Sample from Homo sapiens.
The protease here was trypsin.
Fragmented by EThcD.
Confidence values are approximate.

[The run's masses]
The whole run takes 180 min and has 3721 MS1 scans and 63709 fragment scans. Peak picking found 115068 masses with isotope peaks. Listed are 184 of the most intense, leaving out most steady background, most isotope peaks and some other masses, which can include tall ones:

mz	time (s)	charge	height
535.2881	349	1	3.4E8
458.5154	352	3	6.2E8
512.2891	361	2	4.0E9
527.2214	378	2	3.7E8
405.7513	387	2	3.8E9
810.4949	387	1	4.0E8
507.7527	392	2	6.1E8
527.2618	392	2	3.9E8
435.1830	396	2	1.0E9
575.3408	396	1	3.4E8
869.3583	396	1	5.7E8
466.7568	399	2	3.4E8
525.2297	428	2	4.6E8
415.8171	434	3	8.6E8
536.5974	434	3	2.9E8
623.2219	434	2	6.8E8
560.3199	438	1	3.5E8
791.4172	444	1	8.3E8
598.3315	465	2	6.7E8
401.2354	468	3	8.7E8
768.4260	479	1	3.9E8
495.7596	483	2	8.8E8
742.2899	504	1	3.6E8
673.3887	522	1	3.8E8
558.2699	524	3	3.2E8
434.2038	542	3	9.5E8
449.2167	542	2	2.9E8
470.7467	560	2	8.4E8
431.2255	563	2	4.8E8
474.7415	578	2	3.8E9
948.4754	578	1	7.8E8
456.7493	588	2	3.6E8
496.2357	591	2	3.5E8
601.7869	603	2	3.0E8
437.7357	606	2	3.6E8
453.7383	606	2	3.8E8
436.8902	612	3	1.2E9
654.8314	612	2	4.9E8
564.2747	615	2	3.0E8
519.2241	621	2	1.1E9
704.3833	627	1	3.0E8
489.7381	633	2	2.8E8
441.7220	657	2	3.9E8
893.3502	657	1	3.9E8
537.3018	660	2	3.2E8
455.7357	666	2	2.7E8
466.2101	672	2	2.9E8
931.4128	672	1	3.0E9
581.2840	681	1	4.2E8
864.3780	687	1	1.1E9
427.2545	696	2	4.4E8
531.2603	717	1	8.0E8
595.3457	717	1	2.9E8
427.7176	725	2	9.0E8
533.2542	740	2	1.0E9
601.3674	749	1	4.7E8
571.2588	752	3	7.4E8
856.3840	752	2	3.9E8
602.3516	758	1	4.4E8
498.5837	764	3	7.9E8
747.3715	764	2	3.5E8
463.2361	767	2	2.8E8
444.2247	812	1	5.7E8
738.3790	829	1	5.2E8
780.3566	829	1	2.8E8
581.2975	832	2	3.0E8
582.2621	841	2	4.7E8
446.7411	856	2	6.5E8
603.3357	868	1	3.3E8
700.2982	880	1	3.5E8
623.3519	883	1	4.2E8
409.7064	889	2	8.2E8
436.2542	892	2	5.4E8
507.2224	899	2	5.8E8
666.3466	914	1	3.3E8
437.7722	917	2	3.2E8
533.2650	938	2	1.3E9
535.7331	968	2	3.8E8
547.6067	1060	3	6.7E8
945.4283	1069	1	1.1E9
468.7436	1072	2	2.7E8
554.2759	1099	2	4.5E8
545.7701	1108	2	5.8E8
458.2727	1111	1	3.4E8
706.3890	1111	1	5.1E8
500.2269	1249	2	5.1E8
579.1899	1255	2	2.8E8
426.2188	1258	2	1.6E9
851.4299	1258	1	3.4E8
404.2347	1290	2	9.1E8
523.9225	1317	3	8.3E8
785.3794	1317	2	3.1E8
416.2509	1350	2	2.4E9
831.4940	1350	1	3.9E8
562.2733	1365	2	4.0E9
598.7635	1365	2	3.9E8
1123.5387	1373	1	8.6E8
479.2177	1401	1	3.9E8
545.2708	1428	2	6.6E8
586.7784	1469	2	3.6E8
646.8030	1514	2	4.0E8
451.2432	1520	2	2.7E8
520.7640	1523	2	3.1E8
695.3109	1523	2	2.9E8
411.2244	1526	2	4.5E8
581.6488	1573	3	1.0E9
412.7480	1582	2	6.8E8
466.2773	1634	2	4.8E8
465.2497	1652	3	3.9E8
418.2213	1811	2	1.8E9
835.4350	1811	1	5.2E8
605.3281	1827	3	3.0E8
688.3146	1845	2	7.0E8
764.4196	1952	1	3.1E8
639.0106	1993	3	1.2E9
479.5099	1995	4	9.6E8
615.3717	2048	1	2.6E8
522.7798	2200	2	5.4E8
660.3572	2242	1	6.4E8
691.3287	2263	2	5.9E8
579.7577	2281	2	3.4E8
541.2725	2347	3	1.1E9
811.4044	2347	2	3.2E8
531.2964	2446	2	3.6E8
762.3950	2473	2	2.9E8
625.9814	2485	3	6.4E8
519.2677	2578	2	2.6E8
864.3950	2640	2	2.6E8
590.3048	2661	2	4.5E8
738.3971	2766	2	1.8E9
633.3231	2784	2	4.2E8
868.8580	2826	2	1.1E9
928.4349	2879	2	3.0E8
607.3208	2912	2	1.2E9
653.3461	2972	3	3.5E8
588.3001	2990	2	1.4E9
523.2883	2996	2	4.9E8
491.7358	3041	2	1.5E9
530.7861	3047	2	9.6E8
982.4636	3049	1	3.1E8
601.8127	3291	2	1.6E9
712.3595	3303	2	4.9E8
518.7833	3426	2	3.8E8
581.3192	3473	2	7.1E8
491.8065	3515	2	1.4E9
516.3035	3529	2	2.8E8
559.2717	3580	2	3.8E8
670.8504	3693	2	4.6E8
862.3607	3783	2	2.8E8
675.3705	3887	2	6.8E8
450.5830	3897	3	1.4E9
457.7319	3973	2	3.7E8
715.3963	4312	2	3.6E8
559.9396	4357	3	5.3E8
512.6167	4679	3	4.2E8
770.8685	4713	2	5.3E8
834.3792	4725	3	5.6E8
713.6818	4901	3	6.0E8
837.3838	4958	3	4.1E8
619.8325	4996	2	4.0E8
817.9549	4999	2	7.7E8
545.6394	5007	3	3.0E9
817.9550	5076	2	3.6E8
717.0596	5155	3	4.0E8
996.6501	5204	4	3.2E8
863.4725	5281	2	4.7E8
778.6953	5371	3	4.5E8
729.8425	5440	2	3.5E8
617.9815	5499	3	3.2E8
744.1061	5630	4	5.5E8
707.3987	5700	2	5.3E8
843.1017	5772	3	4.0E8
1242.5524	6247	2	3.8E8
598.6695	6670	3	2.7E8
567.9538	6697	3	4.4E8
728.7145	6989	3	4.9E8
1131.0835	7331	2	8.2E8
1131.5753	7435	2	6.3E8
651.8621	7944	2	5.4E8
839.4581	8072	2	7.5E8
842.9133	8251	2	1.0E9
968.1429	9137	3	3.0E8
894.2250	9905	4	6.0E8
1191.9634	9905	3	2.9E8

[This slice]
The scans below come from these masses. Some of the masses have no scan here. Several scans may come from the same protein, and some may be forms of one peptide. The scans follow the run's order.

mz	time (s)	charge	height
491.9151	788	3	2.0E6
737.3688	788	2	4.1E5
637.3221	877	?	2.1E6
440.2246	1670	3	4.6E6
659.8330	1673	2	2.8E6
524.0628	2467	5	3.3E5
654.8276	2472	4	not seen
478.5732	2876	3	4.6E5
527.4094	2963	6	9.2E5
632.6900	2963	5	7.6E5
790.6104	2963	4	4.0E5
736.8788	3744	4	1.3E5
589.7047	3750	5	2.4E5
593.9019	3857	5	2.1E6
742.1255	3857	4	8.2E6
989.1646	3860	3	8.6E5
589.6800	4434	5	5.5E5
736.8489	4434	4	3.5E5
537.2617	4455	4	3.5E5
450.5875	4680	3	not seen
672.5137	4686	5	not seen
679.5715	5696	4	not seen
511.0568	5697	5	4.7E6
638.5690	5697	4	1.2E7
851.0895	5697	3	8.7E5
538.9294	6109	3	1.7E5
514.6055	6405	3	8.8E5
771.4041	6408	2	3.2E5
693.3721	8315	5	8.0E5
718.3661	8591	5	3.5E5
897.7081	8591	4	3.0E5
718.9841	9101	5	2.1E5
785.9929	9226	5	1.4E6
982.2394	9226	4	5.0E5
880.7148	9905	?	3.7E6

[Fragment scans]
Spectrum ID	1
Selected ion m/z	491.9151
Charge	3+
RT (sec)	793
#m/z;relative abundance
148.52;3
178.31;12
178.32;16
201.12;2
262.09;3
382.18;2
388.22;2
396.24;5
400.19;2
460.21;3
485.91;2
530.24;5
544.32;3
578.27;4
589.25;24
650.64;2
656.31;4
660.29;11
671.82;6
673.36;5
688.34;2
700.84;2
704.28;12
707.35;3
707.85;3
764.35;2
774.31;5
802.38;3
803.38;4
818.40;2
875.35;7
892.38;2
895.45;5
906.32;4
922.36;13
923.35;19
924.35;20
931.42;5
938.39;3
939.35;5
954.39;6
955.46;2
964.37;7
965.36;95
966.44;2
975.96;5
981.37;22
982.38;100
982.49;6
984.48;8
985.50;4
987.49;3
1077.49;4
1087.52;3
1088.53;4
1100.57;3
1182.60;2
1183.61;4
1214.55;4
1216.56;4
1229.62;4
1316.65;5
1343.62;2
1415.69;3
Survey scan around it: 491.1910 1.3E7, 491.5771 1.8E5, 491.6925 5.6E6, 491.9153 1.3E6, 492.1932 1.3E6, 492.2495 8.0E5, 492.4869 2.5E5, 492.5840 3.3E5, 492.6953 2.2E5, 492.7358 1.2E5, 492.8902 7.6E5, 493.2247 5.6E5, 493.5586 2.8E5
Call: QLERENAELESR, probability 90%
What each peak is:
818.40: y7
688.34: z6
802.38: z7
931.42: z8
1087.52: z9
1216.56: z10
388.22: c3
544.32: c4
673.36: c5
987.49: c8
1100.57: c9
1229.62: c10
1316.65: c11
1088.53: z9+H
485.91: precursor-H2O+++

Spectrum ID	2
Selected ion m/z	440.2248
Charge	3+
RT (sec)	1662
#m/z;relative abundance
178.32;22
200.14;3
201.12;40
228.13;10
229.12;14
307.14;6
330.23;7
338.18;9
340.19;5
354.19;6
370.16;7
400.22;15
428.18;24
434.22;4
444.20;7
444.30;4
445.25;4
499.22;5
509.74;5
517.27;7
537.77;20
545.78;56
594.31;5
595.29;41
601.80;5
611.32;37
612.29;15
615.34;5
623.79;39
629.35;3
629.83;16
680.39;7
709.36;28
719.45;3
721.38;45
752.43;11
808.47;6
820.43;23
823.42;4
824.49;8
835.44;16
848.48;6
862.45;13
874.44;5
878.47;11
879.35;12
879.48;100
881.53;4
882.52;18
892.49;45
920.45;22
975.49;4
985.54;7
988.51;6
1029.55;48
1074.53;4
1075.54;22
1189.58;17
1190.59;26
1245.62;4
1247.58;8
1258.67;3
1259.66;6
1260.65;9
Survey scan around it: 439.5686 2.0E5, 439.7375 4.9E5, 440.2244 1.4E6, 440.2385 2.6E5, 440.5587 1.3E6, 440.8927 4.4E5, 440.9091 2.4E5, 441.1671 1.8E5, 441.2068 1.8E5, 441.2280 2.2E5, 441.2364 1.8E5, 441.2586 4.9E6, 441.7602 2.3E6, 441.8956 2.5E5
Call: DLGPNPIPAHC(cam)K, probability 99%
What each peak is:
307.14: y2
444.20: y3
612.29: y5
517.27: y9++
545.78: y10++
428.18: z3
499.22: z4
709.36: z6
920.45: z8
1074.53: z10
537.77: z10++
594.31: z11++
229.12: b2
400.22: c4
611.32: c6
892.49: c9
1029.55: c10
1189.58: c11
595.29: c11++
1075.54: z10+H
201.12: a2
434.22: precursor-H2O+++

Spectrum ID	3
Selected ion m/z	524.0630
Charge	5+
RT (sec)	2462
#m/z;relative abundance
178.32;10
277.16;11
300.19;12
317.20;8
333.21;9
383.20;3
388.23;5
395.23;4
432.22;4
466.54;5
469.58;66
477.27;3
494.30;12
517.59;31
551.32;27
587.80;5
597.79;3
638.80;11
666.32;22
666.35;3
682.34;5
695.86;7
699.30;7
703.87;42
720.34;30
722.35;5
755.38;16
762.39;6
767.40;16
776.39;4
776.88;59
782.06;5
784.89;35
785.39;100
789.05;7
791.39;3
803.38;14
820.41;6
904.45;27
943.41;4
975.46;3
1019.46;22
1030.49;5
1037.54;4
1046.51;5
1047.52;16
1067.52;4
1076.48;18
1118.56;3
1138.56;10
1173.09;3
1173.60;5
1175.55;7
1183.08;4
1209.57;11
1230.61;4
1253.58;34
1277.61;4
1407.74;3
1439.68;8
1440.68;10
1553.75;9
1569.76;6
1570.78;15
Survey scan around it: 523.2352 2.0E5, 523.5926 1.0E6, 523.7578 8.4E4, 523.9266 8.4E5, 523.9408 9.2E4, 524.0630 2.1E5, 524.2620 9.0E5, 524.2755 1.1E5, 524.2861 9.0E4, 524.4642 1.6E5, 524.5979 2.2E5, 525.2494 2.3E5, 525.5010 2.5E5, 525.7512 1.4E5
Call: HVEEAQQVVHWDRQPPGVPHDR, probability 60%; else another sequence or form, probability 40%
What each peak is:
722.35: z12++
776.39: b20+++
383.20: c3
1037.54: c9
587.80: c10++
782.06: c20+++
820.41: c21+++
1440.68: b12-H2O
1173.60: c10-H

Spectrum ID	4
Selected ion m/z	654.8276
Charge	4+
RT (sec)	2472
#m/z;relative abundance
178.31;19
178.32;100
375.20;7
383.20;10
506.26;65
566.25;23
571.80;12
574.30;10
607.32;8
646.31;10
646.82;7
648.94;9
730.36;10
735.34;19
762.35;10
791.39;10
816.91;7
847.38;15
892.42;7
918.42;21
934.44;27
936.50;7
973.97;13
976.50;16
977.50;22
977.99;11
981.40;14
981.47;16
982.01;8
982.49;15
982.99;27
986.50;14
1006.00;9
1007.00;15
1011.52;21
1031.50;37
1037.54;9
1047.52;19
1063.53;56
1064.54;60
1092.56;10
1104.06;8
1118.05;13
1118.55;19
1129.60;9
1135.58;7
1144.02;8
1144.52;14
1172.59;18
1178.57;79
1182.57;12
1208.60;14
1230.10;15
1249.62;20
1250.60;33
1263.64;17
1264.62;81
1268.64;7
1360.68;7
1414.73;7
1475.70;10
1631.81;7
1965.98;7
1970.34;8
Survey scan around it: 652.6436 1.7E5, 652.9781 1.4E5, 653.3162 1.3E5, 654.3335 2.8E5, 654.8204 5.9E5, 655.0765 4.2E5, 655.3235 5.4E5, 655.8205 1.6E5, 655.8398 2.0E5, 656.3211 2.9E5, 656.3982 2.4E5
Call: HVEEAQQVVHWDRQPPGVPHDR, probability 99%
What each peak is:
730.36: y12++
986.50: z9
571.80: z10++
1118.05: z19++
1182.57: z20++
383.20: c3
1037.54: c9
1360.68: c11
1475.70: c12
1631.81: c13
1006.00: c17++
1104.06: c19++
1172.59: c20++
1230.10: c21++
1118.55: z19++ isotope

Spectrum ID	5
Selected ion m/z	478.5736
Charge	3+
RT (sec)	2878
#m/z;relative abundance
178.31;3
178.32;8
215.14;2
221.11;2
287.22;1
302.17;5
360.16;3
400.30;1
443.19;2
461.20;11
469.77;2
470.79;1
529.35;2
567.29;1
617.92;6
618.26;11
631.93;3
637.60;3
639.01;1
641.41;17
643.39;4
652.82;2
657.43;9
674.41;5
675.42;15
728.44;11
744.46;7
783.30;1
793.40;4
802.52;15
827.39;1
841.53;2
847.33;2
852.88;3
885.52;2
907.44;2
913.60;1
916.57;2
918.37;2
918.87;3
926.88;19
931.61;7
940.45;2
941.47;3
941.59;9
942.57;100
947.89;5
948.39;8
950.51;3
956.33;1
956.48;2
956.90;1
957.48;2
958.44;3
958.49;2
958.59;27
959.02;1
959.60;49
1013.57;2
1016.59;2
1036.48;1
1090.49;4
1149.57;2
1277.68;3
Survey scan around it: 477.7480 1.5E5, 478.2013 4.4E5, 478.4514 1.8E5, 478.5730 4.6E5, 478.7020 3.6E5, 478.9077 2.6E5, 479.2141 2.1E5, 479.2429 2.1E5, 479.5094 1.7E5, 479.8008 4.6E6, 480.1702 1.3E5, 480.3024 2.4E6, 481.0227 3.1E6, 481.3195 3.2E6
Call: (pyro)-QC(cam)MHPLSVHLTK, probability 60%; else another sequence or form, probability 40%
What each peak is:
1090.49: c9
652.82: c11++
1013.57: y9-H2O
1016.59: z9+H

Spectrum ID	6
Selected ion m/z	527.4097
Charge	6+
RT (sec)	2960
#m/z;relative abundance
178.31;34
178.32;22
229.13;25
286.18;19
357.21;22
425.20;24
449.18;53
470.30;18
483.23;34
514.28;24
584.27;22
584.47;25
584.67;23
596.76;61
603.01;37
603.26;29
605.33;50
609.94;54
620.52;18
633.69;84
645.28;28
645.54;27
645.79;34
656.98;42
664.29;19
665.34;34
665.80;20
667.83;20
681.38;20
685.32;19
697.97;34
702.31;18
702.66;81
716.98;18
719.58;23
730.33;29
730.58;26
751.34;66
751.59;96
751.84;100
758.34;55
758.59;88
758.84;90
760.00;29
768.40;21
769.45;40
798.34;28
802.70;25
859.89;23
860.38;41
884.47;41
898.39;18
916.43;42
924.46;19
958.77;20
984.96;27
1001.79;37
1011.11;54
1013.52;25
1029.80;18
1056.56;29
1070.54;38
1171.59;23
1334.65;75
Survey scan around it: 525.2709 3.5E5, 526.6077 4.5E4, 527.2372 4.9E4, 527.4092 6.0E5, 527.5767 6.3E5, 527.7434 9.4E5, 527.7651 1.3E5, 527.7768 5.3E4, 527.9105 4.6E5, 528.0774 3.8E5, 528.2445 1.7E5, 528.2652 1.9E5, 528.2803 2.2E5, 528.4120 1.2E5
Call: IEPLEVADEGTYSC(cam)HLHHHYC(cam)GLHER, probability 99%
What each peak is:
425.20: z3
596.76: z9++
681.38: b6
357.21: c3
470.30: c4
769.45: c7
884.47: c8
1013.52: c9
1070.54: c10
1171.59: c11
1334.65: c12
859.89: c15++
916.43: c16++
984.96: c17++
656.98: c17+++
702.66: c18+++
802.70: c20+++
860.38: c15++ isotope

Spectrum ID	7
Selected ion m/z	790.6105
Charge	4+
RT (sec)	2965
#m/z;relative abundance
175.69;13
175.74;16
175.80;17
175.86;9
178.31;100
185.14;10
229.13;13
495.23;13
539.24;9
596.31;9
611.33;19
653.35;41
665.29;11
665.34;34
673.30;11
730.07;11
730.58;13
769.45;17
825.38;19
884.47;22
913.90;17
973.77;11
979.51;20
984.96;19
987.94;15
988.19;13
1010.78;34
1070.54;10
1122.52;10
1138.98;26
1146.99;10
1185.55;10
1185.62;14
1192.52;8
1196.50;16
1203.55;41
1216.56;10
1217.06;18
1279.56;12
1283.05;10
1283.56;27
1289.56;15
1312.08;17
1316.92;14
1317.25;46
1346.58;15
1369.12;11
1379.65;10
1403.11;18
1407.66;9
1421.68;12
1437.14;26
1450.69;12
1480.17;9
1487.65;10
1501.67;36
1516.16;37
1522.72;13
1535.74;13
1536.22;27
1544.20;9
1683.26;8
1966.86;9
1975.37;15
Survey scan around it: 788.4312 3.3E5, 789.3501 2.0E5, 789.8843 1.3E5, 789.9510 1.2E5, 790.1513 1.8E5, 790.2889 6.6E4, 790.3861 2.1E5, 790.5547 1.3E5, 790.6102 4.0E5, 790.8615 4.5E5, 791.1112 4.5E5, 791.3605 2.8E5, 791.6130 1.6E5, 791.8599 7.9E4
The same neutral mass as scan 6, in a different charge state and at about the same time. Shared peaks include that scan's c7, c8, c10 and c17++.
Call: IEPLEVADEGTYSC(cam)HLHHHYC(cam)GLHER, probability 99%
What each peak is:
611.33: y5
673.30: y10++
1146.99: y18++
1289.56: y21++
730.07: y24++++
1192.52: z9
665.29: z10++
913.90: z14++
1138.98: z18++
1196.50: z19++
1010.78: z25+++
769.45: c7
884.47: c8
1070.54: c10
1421.68: c13
984.96: c17++
1203.55: c20++
1283.56: c21++
1312.08: c22++
1437.14: c24++
1501.67: c25++
596.31: z5+H

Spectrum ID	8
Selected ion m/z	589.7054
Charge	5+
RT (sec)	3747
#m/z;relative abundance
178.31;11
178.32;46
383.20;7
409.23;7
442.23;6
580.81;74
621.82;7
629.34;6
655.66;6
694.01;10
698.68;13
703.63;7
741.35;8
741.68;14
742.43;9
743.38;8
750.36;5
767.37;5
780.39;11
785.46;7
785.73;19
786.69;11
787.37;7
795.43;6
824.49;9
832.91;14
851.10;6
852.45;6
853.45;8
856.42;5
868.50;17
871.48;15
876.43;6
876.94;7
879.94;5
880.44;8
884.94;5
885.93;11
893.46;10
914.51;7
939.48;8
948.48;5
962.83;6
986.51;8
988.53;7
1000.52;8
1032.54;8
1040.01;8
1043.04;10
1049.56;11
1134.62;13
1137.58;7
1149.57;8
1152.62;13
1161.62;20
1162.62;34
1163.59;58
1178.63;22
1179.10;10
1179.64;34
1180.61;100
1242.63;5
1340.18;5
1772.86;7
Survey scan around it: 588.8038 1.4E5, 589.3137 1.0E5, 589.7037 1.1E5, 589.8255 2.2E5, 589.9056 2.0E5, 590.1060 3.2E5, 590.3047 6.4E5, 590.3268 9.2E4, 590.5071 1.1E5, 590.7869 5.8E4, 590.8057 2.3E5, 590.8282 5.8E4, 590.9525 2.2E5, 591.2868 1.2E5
Call: EHVKPLFNMEDKIC(cam)LVNDPRPQHK, probability 90%
What each peak is:
698.68: y17+++
893.46: y22+++
852.45: z14++
383.20: c3
868.50: c7
1242.63: c10
621.82: c10++
743.38: c12++
879.94: c14++
1043.04: c17++
948.48: b8-NH3
880.44: c14++ isotope

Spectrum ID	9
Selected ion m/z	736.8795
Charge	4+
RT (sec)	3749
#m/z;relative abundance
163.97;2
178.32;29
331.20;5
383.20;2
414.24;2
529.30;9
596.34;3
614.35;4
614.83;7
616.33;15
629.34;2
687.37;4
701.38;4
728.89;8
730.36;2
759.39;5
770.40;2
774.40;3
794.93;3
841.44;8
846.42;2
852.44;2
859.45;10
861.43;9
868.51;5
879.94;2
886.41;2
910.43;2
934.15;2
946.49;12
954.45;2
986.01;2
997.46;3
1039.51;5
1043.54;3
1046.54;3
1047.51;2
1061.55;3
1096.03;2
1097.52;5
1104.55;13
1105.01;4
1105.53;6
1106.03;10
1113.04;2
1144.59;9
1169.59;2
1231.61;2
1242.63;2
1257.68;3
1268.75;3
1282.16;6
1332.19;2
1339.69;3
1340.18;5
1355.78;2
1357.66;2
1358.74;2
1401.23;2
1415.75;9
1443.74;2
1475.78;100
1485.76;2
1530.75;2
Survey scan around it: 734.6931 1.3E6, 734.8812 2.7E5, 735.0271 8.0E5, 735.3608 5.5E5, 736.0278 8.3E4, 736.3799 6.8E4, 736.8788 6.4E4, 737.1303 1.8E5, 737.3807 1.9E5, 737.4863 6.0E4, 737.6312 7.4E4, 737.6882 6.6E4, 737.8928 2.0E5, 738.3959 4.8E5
The same neutral mass as scan 8, in a different charge state and at about the same time. Shared peaks include that scan's c3, c7, c10, c14++ and z14++.
Call: EHVKPLFNMEDKIC(cam)LVNDPRPQHK, probability 90%
What each peak is:
1047.51: y17++
794.93: z13++
852.44: z14++
1039.51: z17++
1113.04: z18++
1169.59: z19++
1282.16: z21++
383.20: c3
868.51: c7
1242.63: c10
1357.66: c11
1485.76: c12
879.94: c14++
986.01: c16++
859.45: y7-H2O

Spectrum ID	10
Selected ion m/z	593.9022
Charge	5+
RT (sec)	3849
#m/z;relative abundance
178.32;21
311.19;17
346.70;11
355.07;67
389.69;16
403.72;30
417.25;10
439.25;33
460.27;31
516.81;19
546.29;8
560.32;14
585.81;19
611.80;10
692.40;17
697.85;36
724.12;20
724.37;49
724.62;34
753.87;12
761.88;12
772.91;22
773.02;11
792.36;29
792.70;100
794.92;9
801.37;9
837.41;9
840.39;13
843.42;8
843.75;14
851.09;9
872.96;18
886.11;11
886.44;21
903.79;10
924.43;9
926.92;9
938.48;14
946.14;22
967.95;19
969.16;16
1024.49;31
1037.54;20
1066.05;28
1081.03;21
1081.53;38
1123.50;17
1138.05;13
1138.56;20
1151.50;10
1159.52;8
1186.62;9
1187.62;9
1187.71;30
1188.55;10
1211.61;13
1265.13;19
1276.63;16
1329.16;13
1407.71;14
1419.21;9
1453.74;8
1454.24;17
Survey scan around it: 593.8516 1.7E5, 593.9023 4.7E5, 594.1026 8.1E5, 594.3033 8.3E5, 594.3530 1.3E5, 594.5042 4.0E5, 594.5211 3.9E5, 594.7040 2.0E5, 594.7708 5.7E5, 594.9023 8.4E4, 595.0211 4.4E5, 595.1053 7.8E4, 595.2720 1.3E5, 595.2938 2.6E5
Call: HRQGPVNLLSDPEQGVEVTGQYEREK, probability 99%
What each peak is:
724.37: y5
697.85: y12++
761.88: y13++
611.80: z10++
753.87: z13++
924.43: z16++
967.95: z17++
1024.49: z18++
1081.03: z19++
1138.05: z20++
843.42: z23+++
886.11: z24+++
311.19: c2
439.25: c3
692.40: c6
346.70: c6++
403.72: c7++
460.27: c8++
516.81: c9++
560.32: c10++
794.92: c14++
872.96: c16++
1037.54: c19++
1066.05: c20++
1211.61: c22++
851.09: c23+++
946.14: c25+++
417.25: z3+H
546.29: z4+H
837.41: z6+H
843.75: z23+++ isotope
886.44: z24+++ isotope
1081.53: z19++ isotope
1138.56: z20++ isotope

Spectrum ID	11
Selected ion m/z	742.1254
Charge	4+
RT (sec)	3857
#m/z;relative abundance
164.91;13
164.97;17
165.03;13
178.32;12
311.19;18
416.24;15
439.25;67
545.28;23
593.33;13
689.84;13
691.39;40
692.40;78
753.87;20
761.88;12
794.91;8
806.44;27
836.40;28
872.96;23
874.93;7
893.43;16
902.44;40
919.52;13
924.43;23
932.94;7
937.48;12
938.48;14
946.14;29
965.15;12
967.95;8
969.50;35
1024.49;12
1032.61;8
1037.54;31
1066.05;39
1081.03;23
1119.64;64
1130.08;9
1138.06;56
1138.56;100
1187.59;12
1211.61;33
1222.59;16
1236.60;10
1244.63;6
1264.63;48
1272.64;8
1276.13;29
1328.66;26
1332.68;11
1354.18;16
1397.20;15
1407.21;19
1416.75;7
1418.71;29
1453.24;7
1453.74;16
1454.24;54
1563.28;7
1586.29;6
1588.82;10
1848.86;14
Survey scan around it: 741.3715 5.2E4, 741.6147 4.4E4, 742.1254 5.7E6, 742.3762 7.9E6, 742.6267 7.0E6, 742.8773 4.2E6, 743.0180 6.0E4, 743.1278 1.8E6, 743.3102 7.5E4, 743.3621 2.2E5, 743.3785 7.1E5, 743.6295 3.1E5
Same neutral mass as scan 10, at another charge and at about the same time. Recurring here: that scan's c25+++, y13++, z13++, z16++, z17++, z18++, z19++ and z20++.
Call: HRQGPVNLLSDPEQGVEVTGQYEREK, probability 99%
What each peak is:
761.88: y13++
874.93: y15++
1272.64: y23++
416.24: z3
545.28: z4
836.40: z6
893.43: z7
1222.59: z10
689.84: z12++
753.87: z13++
924.43: z16++
967.95: z17++
1024.49: z18++
1081.03: z19++
1138.06: z20++
1187.59: z21++
1264.63: z23++
1328.66: z24++
311.19: c2
439.25: c3
593.33: c5
692.40: c6
806.44: c7
919.52: c8
1032.61: c9
1119.64: c10
1588.82: c14
794.91: c14++
872.96: c16++
937.48: c17++
1037.54: c19++
1066.05: c20++
1130.08: c21++
1211.61: c22++
1276.13: c23++
1354.18: c24++
1418.71: c25++
946.14: c25+++
1848.86: z16+H
969.50: b18-H2O++
691.39: c6-H
1138.56: z20++ isotope

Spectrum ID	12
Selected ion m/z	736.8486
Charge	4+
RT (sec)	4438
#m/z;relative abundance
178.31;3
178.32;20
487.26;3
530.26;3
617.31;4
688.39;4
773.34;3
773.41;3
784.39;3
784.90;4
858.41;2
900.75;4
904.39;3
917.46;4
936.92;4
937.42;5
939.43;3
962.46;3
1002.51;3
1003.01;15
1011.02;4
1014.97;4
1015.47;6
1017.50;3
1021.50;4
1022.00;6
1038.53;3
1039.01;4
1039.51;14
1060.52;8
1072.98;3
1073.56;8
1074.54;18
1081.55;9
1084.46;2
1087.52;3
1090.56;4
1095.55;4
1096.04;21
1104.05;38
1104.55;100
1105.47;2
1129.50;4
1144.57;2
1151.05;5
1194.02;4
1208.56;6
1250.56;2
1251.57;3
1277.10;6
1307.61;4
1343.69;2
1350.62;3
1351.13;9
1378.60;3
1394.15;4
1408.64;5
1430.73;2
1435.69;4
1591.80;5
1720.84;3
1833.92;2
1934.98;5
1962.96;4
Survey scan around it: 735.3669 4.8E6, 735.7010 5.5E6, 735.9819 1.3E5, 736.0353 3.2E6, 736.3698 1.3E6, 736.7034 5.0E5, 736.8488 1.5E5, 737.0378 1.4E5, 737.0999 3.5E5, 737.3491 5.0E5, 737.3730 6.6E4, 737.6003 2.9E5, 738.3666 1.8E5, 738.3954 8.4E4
Call: IDSLLENDRQQTHM(ox)LDVMQDHFSR, probability 98%
What each peak is:
530.26: z4
773.34: z6
904.39: z7
1378.60: z11
936.92: z15++
1014.97: z16++
1129.50: z18++
1194.02: z19++
1250.56: z20++
688.39: c6
917.46: c8
1073.56: c9
1430.73: c12
784.39: c13++
1021.50: c17++
1151.05: c19++
1208.56: c20++
1277.10: c21++
1350.62: c22++
900.75: c22+++
1394.15: c23++
1038.53: b9-H2O
1039.51: b9-NH3
784.90: c13++ isotope
937.42: z15++ isotope
1015.47: z16++ isotope
1022.00: c17++ isotope
1351.13: c22++ isotope

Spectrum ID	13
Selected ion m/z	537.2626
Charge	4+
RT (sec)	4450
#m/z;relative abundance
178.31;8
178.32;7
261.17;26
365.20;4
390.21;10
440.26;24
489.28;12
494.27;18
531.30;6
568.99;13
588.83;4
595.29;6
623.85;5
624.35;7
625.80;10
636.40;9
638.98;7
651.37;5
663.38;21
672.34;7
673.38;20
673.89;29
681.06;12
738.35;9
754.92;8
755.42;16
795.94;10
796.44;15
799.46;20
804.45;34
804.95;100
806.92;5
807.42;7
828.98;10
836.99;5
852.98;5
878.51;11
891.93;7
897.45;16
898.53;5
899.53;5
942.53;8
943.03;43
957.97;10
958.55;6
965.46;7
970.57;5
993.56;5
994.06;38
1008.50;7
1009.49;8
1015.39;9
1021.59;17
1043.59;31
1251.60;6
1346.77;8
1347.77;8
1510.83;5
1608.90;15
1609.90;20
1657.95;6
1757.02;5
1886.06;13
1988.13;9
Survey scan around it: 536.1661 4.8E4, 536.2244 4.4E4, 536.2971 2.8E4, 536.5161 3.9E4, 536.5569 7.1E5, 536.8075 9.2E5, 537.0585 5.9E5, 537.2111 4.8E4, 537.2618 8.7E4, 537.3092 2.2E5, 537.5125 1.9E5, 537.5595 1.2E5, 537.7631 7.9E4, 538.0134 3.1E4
Call: DTFYKQPMFYHLGHFSK, probability 90%
What each peak is:
365.20: z3
625.80: z10++
672.34: c5
897.45: c7
807.42: y7-H2O
1251.60: z10+H

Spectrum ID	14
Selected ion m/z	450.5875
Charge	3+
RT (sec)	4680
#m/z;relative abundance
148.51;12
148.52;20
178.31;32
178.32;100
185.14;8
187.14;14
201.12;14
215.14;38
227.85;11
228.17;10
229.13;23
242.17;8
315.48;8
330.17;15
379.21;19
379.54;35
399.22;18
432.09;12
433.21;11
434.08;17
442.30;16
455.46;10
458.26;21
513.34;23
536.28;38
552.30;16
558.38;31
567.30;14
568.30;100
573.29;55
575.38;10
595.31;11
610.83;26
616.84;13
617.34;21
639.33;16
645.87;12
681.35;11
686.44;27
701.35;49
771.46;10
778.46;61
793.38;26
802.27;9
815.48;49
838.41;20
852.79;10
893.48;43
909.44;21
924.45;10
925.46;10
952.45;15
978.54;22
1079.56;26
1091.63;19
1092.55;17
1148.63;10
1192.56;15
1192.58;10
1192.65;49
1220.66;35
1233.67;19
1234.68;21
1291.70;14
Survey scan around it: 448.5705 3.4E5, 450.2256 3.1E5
Call: LKWIQEYLEK, probability 99%
What each peak is:
552.30: y4
681.35: y5
536.28: z4
793.38: z6
1092.55: z8
558.38: c4
686.44: c5
815.48: c6
978.54: c7
1091.63: c8
1220.66: c9

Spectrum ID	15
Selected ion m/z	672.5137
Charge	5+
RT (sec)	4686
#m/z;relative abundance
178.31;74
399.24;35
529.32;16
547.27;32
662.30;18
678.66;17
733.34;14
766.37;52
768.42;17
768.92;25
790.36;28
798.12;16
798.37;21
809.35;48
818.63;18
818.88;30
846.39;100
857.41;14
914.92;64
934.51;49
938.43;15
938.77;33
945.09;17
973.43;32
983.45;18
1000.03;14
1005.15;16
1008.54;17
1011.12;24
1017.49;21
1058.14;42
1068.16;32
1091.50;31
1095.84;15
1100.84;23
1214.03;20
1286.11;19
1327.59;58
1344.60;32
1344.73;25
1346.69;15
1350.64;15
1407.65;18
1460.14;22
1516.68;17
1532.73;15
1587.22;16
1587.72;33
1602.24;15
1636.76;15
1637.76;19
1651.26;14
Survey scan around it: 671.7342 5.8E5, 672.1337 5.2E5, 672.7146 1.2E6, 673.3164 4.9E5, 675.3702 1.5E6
Call: AVEETDAGLYTC(cam)NLHHHYC(cam)HLYESLAVR, probability 90%
What each peak is:
529.32: z5
934.51: z8
766.37: z12++
857.41: z20+++
938.43: z23+++
1058.14: z26+++
547.27: c5
662.30: c6
733.34: c7
790.36: c8
1327.59: c12
846.39: c15++
914.92: c16++
983.45: c17++
809.35: c20+++
973.43: c24+++
1011.12: c25+++
1532.73: z12+H
938.77: z23+++ isotope

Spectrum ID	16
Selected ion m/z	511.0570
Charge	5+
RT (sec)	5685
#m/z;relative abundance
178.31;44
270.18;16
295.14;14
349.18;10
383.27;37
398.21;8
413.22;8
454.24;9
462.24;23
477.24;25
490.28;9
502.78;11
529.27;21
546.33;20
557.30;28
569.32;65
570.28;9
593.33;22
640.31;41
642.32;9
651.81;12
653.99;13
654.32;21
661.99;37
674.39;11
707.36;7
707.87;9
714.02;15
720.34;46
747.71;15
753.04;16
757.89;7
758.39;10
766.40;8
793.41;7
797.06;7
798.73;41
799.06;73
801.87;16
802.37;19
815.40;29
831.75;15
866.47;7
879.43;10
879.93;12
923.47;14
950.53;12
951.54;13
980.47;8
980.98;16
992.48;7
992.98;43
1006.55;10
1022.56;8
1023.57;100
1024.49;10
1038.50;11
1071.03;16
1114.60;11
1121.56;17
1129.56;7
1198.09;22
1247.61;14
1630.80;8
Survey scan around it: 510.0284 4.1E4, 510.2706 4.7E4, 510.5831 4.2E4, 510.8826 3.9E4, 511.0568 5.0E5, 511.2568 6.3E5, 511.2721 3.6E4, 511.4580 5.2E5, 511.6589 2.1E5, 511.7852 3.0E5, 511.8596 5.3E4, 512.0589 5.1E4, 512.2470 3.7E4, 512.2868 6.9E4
Call: FFTREPQDTYHYLPFSLPHR, probability 99%
What each peak is:
753.04: y18+++
593.33: z5
950.53: z8
557.30: z9++
707.36: z11++
757.89: z12++
815.40: z13++
879.43: z14++
992.48: z16++
661.99: z16+++
714.02: z17+++
747.71: z18+++
295.14: b2
413.22: c3
569.32: c4
398.21: c6++
923.47: c7
462.24: c7++
1038.50: c8
570.28: c9++
651.81: c10++
720.34: c11++
801.87: c12++
980.47: c15++
653.99: c15+++
798.73: c19+++
951.54: z8+H
1114.60: z9+H
1630.80: z13+H
654.32: c15+++ isotope
707.87: z11++ isotope
758.39: z12++ isotope
799.06: c19+++ isotope
802.37: c12++ isotope
879.93: z14++ isotope
980.98: c15++ isotope

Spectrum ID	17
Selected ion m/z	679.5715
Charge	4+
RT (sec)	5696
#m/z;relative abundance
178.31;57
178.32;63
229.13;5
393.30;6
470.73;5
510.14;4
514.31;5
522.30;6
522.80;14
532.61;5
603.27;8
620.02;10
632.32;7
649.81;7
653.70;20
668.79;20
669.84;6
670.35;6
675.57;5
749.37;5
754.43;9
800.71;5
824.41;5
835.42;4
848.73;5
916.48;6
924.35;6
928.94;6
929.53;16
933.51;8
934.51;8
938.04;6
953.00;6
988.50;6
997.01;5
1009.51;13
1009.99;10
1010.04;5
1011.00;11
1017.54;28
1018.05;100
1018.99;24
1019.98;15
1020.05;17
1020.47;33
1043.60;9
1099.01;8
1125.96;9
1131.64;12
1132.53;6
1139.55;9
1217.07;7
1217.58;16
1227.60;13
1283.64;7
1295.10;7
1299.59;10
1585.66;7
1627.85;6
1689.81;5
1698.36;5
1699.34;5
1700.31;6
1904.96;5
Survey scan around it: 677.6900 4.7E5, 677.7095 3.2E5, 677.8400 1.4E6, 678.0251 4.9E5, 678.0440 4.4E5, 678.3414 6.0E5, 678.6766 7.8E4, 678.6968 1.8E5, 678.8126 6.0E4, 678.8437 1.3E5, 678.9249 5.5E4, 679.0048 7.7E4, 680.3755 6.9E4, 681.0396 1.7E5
Call: unidentified

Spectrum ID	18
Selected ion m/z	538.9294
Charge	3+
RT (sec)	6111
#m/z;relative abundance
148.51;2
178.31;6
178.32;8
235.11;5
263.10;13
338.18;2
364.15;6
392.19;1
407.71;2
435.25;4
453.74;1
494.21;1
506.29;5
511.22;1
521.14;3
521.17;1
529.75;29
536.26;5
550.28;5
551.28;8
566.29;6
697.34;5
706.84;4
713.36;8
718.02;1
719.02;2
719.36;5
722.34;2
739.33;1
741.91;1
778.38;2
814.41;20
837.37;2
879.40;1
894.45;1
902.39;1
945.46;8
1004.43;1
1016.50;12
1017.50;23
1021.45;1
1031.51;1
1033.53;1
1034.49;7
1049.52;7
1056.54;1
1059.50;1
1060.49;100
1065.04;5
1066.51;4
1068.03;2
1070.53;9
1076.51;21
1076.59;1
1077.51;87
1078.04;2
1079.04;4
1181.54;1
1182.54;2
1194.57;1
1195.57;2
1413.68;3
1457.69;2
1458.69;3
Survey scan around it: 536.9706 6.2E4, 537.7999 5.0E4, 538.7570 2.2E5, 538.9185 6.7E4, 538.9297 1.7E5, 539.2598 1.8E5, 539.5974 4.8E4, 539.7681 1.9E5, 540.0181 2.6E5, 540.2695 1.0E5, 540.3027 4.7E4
Call: WAFNWDTKDIYR, probability 90%
What each peak is:
338.18: y2
566.29: y4
435.25: z3
550.28: z4
894.45: z7
1194.57: z9
706.84: z11++
536.26: c4
722.34: c5
837.37: c6
1066.51: c8
1181.54: c9
1457.69: c11
551.28: z4+H
1195.57: z9+H
1413.68: z11+H
1182.54: c9 isotope
1458.69: c11 isotope

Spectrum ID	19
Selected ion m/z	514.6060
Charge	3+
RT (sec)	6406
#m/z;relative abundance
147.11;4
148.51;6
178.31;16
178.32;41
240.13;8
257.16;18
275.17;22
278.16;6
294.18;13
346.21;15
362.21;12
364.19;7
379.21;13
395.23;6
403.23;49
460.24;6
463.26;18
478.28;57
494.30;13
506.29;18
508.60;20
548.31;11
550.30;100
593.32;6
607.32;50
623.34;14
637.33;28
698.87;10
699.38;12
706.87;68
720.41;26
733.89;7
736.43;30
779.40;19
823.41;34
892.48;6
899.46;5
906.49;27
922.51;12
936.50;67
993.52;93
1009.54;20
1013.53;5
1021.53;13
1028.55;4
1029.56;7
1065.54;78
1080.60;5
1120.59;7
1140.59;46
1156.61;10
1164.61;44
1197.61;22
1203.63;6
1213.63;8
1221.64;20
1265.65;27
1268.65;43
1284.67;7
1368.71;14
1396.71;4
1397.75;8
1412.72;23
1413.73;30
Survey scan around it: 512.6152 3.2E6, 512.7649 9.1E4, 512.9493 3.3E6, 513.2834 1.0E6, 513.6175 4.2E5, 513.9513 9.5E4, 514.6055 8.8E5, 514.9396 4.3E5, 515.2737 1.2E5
Call: EKAGFSWIEVTFK, probability 99%
What each peak is:
147.11: y1
294.18: y2
395.23: y3
494.30: y4
623.34: y5
736.43: y6
922.51: y7
1009.54: y8
1156.61: y9
1213.63: y10
1284.67: y11
278.16: z2
379.21: z3
478.28: z4
607.32: z5
720.41: z6
906.49: z7
993.52: z8
1140.59: z9
1197.61: z10
1268.65: z11
698.87: z12++
460.24: b8++
275.17: c2
346.21: c3
403.23: c4
550.30: c5
637.33: c6
823.41: c7
936.50: c8
1065.54: c9
1164.61: c10
1265.65: c11
1412.72: c12
706.87: c12++
1397.75: z12+H
240.13: b2-H2O
508.60: precursor-H2O+++
257.16: int. KAG
699.38: z12++ isotope
1413.73: c12 isotope

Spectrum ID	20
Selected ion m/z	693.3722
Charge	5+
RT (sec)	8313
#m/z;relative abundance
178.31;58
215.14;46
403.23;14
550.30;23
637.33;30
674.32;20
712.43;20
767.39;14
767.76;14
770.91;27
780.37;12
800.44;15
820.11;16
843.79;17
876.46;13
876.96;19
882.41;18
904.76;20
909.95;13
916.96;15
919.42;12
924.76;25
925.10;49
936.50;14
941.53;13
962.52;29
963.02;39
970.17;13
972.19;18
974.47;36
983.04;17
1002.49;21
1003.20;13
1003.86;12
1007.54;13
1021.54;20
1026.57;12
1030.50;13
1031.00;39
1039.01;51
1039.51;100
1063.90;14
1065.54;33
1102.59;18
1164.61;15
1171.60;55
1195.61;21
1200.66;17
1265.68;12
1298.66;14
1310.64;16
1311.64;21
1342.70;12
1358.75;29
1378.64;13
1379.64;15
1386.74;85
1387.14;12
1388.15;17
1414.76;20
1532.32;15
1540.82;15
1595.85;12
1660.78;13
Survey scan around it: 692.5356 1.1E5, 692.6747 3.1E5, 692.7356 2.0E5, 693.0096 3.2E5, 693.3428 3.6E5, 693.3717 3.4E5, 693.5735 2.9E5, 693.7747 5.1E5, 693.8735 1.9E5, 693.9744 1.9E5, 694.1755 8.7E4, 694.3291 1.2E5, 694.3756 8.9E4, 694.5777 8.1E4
Relative to scan 19, this peptide measures about 1921.03 Da heavier. Recurring here: scan 19's c4, c5, c6, c8, c9 and c10.
Call: EKAGFSWIEVTFKNPLVWVHASPEHVVVTR, probability 90%
What each peak is:
1007.54: z9
800.44: z14++
962.52: z17++
1026.57: z18++
972.19: z25+++
1063.90: z28+++
403.23: c4
550.30: c5
637.33: c6
936.50: c8
1065.54: c9
1164.61: c10
1540.82: c13
770.91: c13++
876.46: c15++
1102.59: c29+++
1030.50: b9-H2O
876.96: c15++ isotope
963.02: z17++ isotope

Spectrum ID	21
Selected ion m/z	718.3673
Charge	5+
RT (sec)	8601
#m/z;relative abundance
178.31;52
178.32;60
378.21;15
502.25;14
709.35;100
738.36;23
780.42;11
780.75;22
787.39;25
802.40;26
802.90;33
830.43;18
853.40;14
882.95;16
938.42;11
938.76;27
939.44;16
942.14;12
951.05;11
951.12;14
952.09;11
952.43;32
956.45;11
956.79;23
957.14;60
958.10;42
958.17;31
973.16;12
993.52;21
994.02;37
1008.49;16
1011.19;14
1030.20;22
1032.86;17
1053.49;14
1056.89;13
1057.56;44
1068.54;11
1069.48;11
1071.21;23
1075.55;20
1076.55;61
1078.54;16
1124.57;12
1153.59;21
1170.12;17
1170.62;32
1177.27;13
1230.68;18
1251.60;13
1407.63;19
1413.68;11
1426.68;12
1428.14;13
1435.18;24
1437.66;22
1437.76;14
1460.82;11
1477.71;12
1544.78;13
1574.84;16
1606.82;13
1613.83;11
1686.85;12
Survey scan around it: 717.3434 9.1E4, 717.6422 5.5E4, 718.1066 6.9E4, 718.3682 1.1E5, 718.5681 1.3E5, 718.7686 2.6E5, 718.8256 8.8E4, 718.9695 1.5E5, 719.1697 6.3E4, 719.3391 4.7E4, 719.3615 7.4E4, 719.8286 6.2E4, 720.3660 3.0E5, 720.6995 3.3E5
Call: NFVDSPIIVDITKDTFYKQPMFYHLGHFSK, probability 90%
What each peak is:
1076.55: y27+++
502.25: z4
738.36: z12++
802.40: z13++
1032.86: z26+++
1071.21: z27+++
378.21: c3
1230.68: c11
1574.84: c14
993.52: c17++
1057.56: c18++
1170.12: c20++
780.42: c20+++
973.16: c24+++
1075.55: c27+++
1124.57: c28+++
1153.59: c29+++
1251.60: z10+H
780.75: c20+++ isotope
802.90: z13++ isotope
994.02: c17++ isotope
1170.62: c20++ isotope

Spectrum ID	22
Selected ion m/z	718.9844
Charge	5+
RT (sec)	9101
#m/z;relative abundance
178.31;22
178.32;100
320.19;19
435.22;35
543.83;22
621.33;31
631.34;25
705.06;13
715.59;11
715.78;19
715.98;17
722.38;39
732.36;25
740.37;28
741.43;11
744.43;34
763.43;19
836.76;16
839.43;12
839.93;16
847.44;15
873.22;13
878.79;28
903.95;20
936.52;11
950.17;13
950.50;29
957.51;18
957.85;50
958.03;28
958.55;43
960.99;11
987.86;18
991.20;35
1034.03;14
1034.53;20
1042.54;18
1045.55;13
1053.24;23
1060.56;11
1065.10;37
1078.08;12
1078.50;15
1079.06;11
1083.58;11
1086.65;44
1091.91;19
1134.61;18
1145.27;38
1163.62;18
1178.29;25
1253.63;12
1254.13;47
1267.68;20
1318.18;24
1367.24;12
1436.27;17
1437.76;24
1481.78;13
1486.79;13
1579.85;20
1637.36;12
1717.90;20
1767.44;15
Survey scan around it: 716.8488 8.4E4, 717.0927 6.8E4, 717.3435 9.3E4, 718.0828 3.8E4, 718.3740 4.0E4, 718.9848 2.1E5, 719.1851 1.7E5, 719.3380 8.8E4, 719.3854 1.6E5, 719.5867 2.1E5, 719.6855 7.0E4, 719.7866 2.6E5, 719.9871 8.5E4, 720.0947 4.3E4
Call: SSKDVPLTIKDPAVGFLETISPGYSIHTYLWR, probability 90%
What each peak is:
740.37: y12++
847.44: y14++
621.33: z4
722.38: z5
732.36: z12++
839.43: z14++
903.95: z15++
1034.03: z17++
1253.63: z22++
878.79: z23+++
950.17: z25+++
987.86: z26+++
1053.24: z28+++
320.19: c3
435.22: c4
631.34: c6
744.43: c7
958.55: c9
1086.65: c10
543.83: c10++
763.43: c15++
958.03: c18++
1065.10: c20++
1367.24: c26++
957.51: c27+++
991.20: c28+++
1045.55: c29+++
1145.27: c31+++
1060.56: z8+H
715.59: precursor-NH3^5
715.78: precursor-NH3^5 isotope
715.98: precursor-NH3^5 2nd isotope
839.93: z14++ isotope
950.50: z25+++ isotope
957.85: c27+++ isotope
1034.53: z17++ isotope

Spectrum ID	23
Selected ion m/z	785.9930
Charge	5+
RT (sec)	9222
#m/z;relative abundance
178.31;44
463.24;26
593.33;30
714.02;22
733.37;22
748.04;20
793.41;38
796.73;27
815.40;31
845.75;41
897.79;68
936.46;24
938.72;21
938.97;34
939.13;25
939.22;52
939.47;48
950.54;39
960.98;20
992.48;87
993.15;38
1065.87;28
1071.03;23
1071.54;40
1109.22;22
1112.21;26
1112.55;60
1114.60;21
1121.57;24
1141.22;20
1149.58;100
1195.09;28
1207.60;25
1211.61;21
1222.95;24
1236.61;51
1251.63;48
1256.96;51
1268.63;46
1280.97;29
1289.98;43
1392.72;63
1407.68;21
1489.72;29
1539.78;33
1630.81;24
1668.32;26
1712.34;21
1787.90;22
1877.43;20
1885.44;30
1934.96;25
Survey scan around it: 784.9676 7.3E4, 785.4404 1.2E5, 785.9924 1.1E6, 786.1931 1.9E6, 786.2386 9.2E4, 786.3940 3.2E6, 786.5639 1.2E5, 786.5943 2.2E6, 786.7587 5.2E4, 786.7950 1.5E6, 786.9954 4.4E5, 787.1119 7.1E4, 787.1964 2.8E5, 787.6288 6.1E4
Relative to scan 16, this peptide measures about 1374.68 Da heavier. The peaks in common include that scan's z5, z8, z13++, z16++ and z17+++. Moved by the same mass, divided by the ion's charge: scan 16's c3 to 1787.90 (c15 here), c7++ to 1149.58 (c19++ here), c11++ to 1407.68 (c23++ here), c15+++ to 1112.21 (c27+++ here), c19+++ to 1256.96 (c31+++ here).
Call: ASSIIDELFQDRFFTREPQDTYHYLPFSLPHR, probability 90%
What each peak is:
593.33: z5
950.54: z8
815.40: z13++
992.48: z16++
714.02: z17+++
796.73: z19+++
845.75: z20+++
897.79: z21+++
733.37: c7
1236.61: c11
1392.72: c12
1539.78: c13
1787.90: c15
1149.58: c19++
1407.68: c23++
993.15: c24+++
1112.21: c27+++
1141.22: c28+++
1256.96: c31+++
1114.60: z9+H
1630.81: z13+H
1112.55: c27+++ isotope

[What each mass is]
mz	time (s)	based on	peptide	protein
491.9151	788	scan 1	QLERENAELESR	KRT36 (or a close relative), a contaminant
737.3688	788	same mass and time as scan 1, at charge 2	QLERENAELESR	KRT36 (or a close relative), a contaminant
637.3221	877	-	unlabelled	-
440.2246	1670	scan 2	DLGPNPIPAHC(cam)K	PCDH12 (or a close relative)
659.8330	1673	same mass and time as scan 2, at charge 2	DLGPNPIPAHC(cam)K	PCDH12 (or a close relative)
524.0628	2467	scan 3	HVEEAQQVVHWDRQPPGVPHDR (uncertain)	MXRA8, if the peptide is right
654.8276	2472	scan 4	HVEEAQQVVHWDRQPPGVPHDR	MXRA8
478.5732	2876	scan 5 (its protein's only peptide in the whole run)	(pyro)-QC(cam)MHPLSVHLTK (uncertain)	LTBP1, if the peptide is right (rests on one peptide)
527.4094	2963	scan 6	IEPLEVADEGTYSC(cam)HLHHHYC(cam)GLHER	MXRA8
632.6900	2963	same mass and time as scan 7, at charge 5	IEPLEVADEGTYSC(cam)HLHHHYC(cam)GLHER	MXRA8
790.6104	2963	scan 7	IEPLEVADEGTYSC(cam)HLHHHYC(cam)GLHER	MXRA8
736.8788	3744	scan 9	EHVKPLFNMEDKIC(cam)LVNDPRPQHK	BLMH
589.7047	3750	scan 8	EHVKPLFNMEDKIC(cam)LVNDPRPQHK	BLMH
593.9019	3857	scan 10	HRQGPVNLLSDPEQGVEVTGQYEREK	ITIH4
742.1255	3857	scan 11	HRQGPVNLLSDPEQGVEVTGQYEREK	ITIH4
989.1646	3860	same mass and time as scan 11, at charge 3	HRQGPVNLLSDPEQGVEVTGQYEREK	ITIH4
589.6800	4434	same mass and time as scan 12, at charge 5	IDSLLENDRQQTHM(ox)LDVMQDHFSR	CLU
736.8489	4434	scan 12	IDSLLENDRQQTHM(ox)LDVMQDHFSR	CLU
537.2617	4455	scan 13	DTFYKQPMFYHLGHFSK	GBA1
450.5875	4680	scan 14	LKWIQEYLEK	CXCL12
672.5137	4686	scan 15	AVEETDAGLYTC(cam)NLHHHYC(cam)HLYESLAVR	MXRA8
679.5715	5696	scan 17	unlabelled	-
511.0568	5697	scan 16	FFTREPQDTYHYLPFSLPHR	CLU
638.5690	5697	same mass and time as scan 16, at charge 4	FFTREPQDTYHYLPFSLPHR	CLU
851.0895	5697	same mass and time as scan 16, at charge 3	FFTREPQDTYHYLPFSLPHR	CLU
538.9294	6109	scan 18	WAFNWDTKDIYR	HYAL1
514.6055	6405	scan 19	EKAGFSWIEVTFK	ITIH4
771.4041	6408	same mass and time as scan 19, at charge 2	EKAGFSWIEVTFK	ITIH4
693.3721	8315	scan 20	EKAGFSWIEVTFKNPLVWVHASPEHVVVTR	ITIH4
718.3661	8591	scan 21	NFVDSPIIVDITKDTFYKQPMFYHLGHFSK	GBA1
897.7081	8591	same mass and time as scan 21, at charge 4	NFVDSPIIVDITKDTFYKQPMFYHLGHFSK	GBA1
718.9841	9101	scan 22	SSKDVPLTIKDPAVGFLETISPGYSIHTYLWR	GBA1
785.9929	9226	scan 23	ASSIIDELFQDRFFTREPQDTYHYLPFSLPHR	CLU
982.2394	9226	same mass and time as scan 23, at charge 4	ASSIIDELFQDRFFTREPQDTYHYLPFSLPHR	CLU
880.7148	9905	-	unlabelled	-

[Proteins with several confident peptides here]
- Scans 4, 6, 7 and 15: 3 peptides of Matrix remodeling-associated protein 8 (MXRA8, Q9BRK3). These scans cover residues 126-153, 197-218 and 259-284 of its 442 residues. Scan 3 may belong here too.
- Scans 10, 11, 19 and 20: 3 peptides of Inter-alpha-trypsin inhibitor heavy chain H4 (ITIH4, Q14624). These scans cover residues 752-805 of its 930 residues.
- Scans 12, 16 and 23: 3 peptides of Clusterin (CLU, P10909). These scans cover residues 159-214 of its 449 residues.
- Scans 13, 21 and 22: 3 peptides of Lysosomal acid glucosylceramidase (GBA1, P04062). These scans cover residues 435-464 and 503-534 of its 536 residues.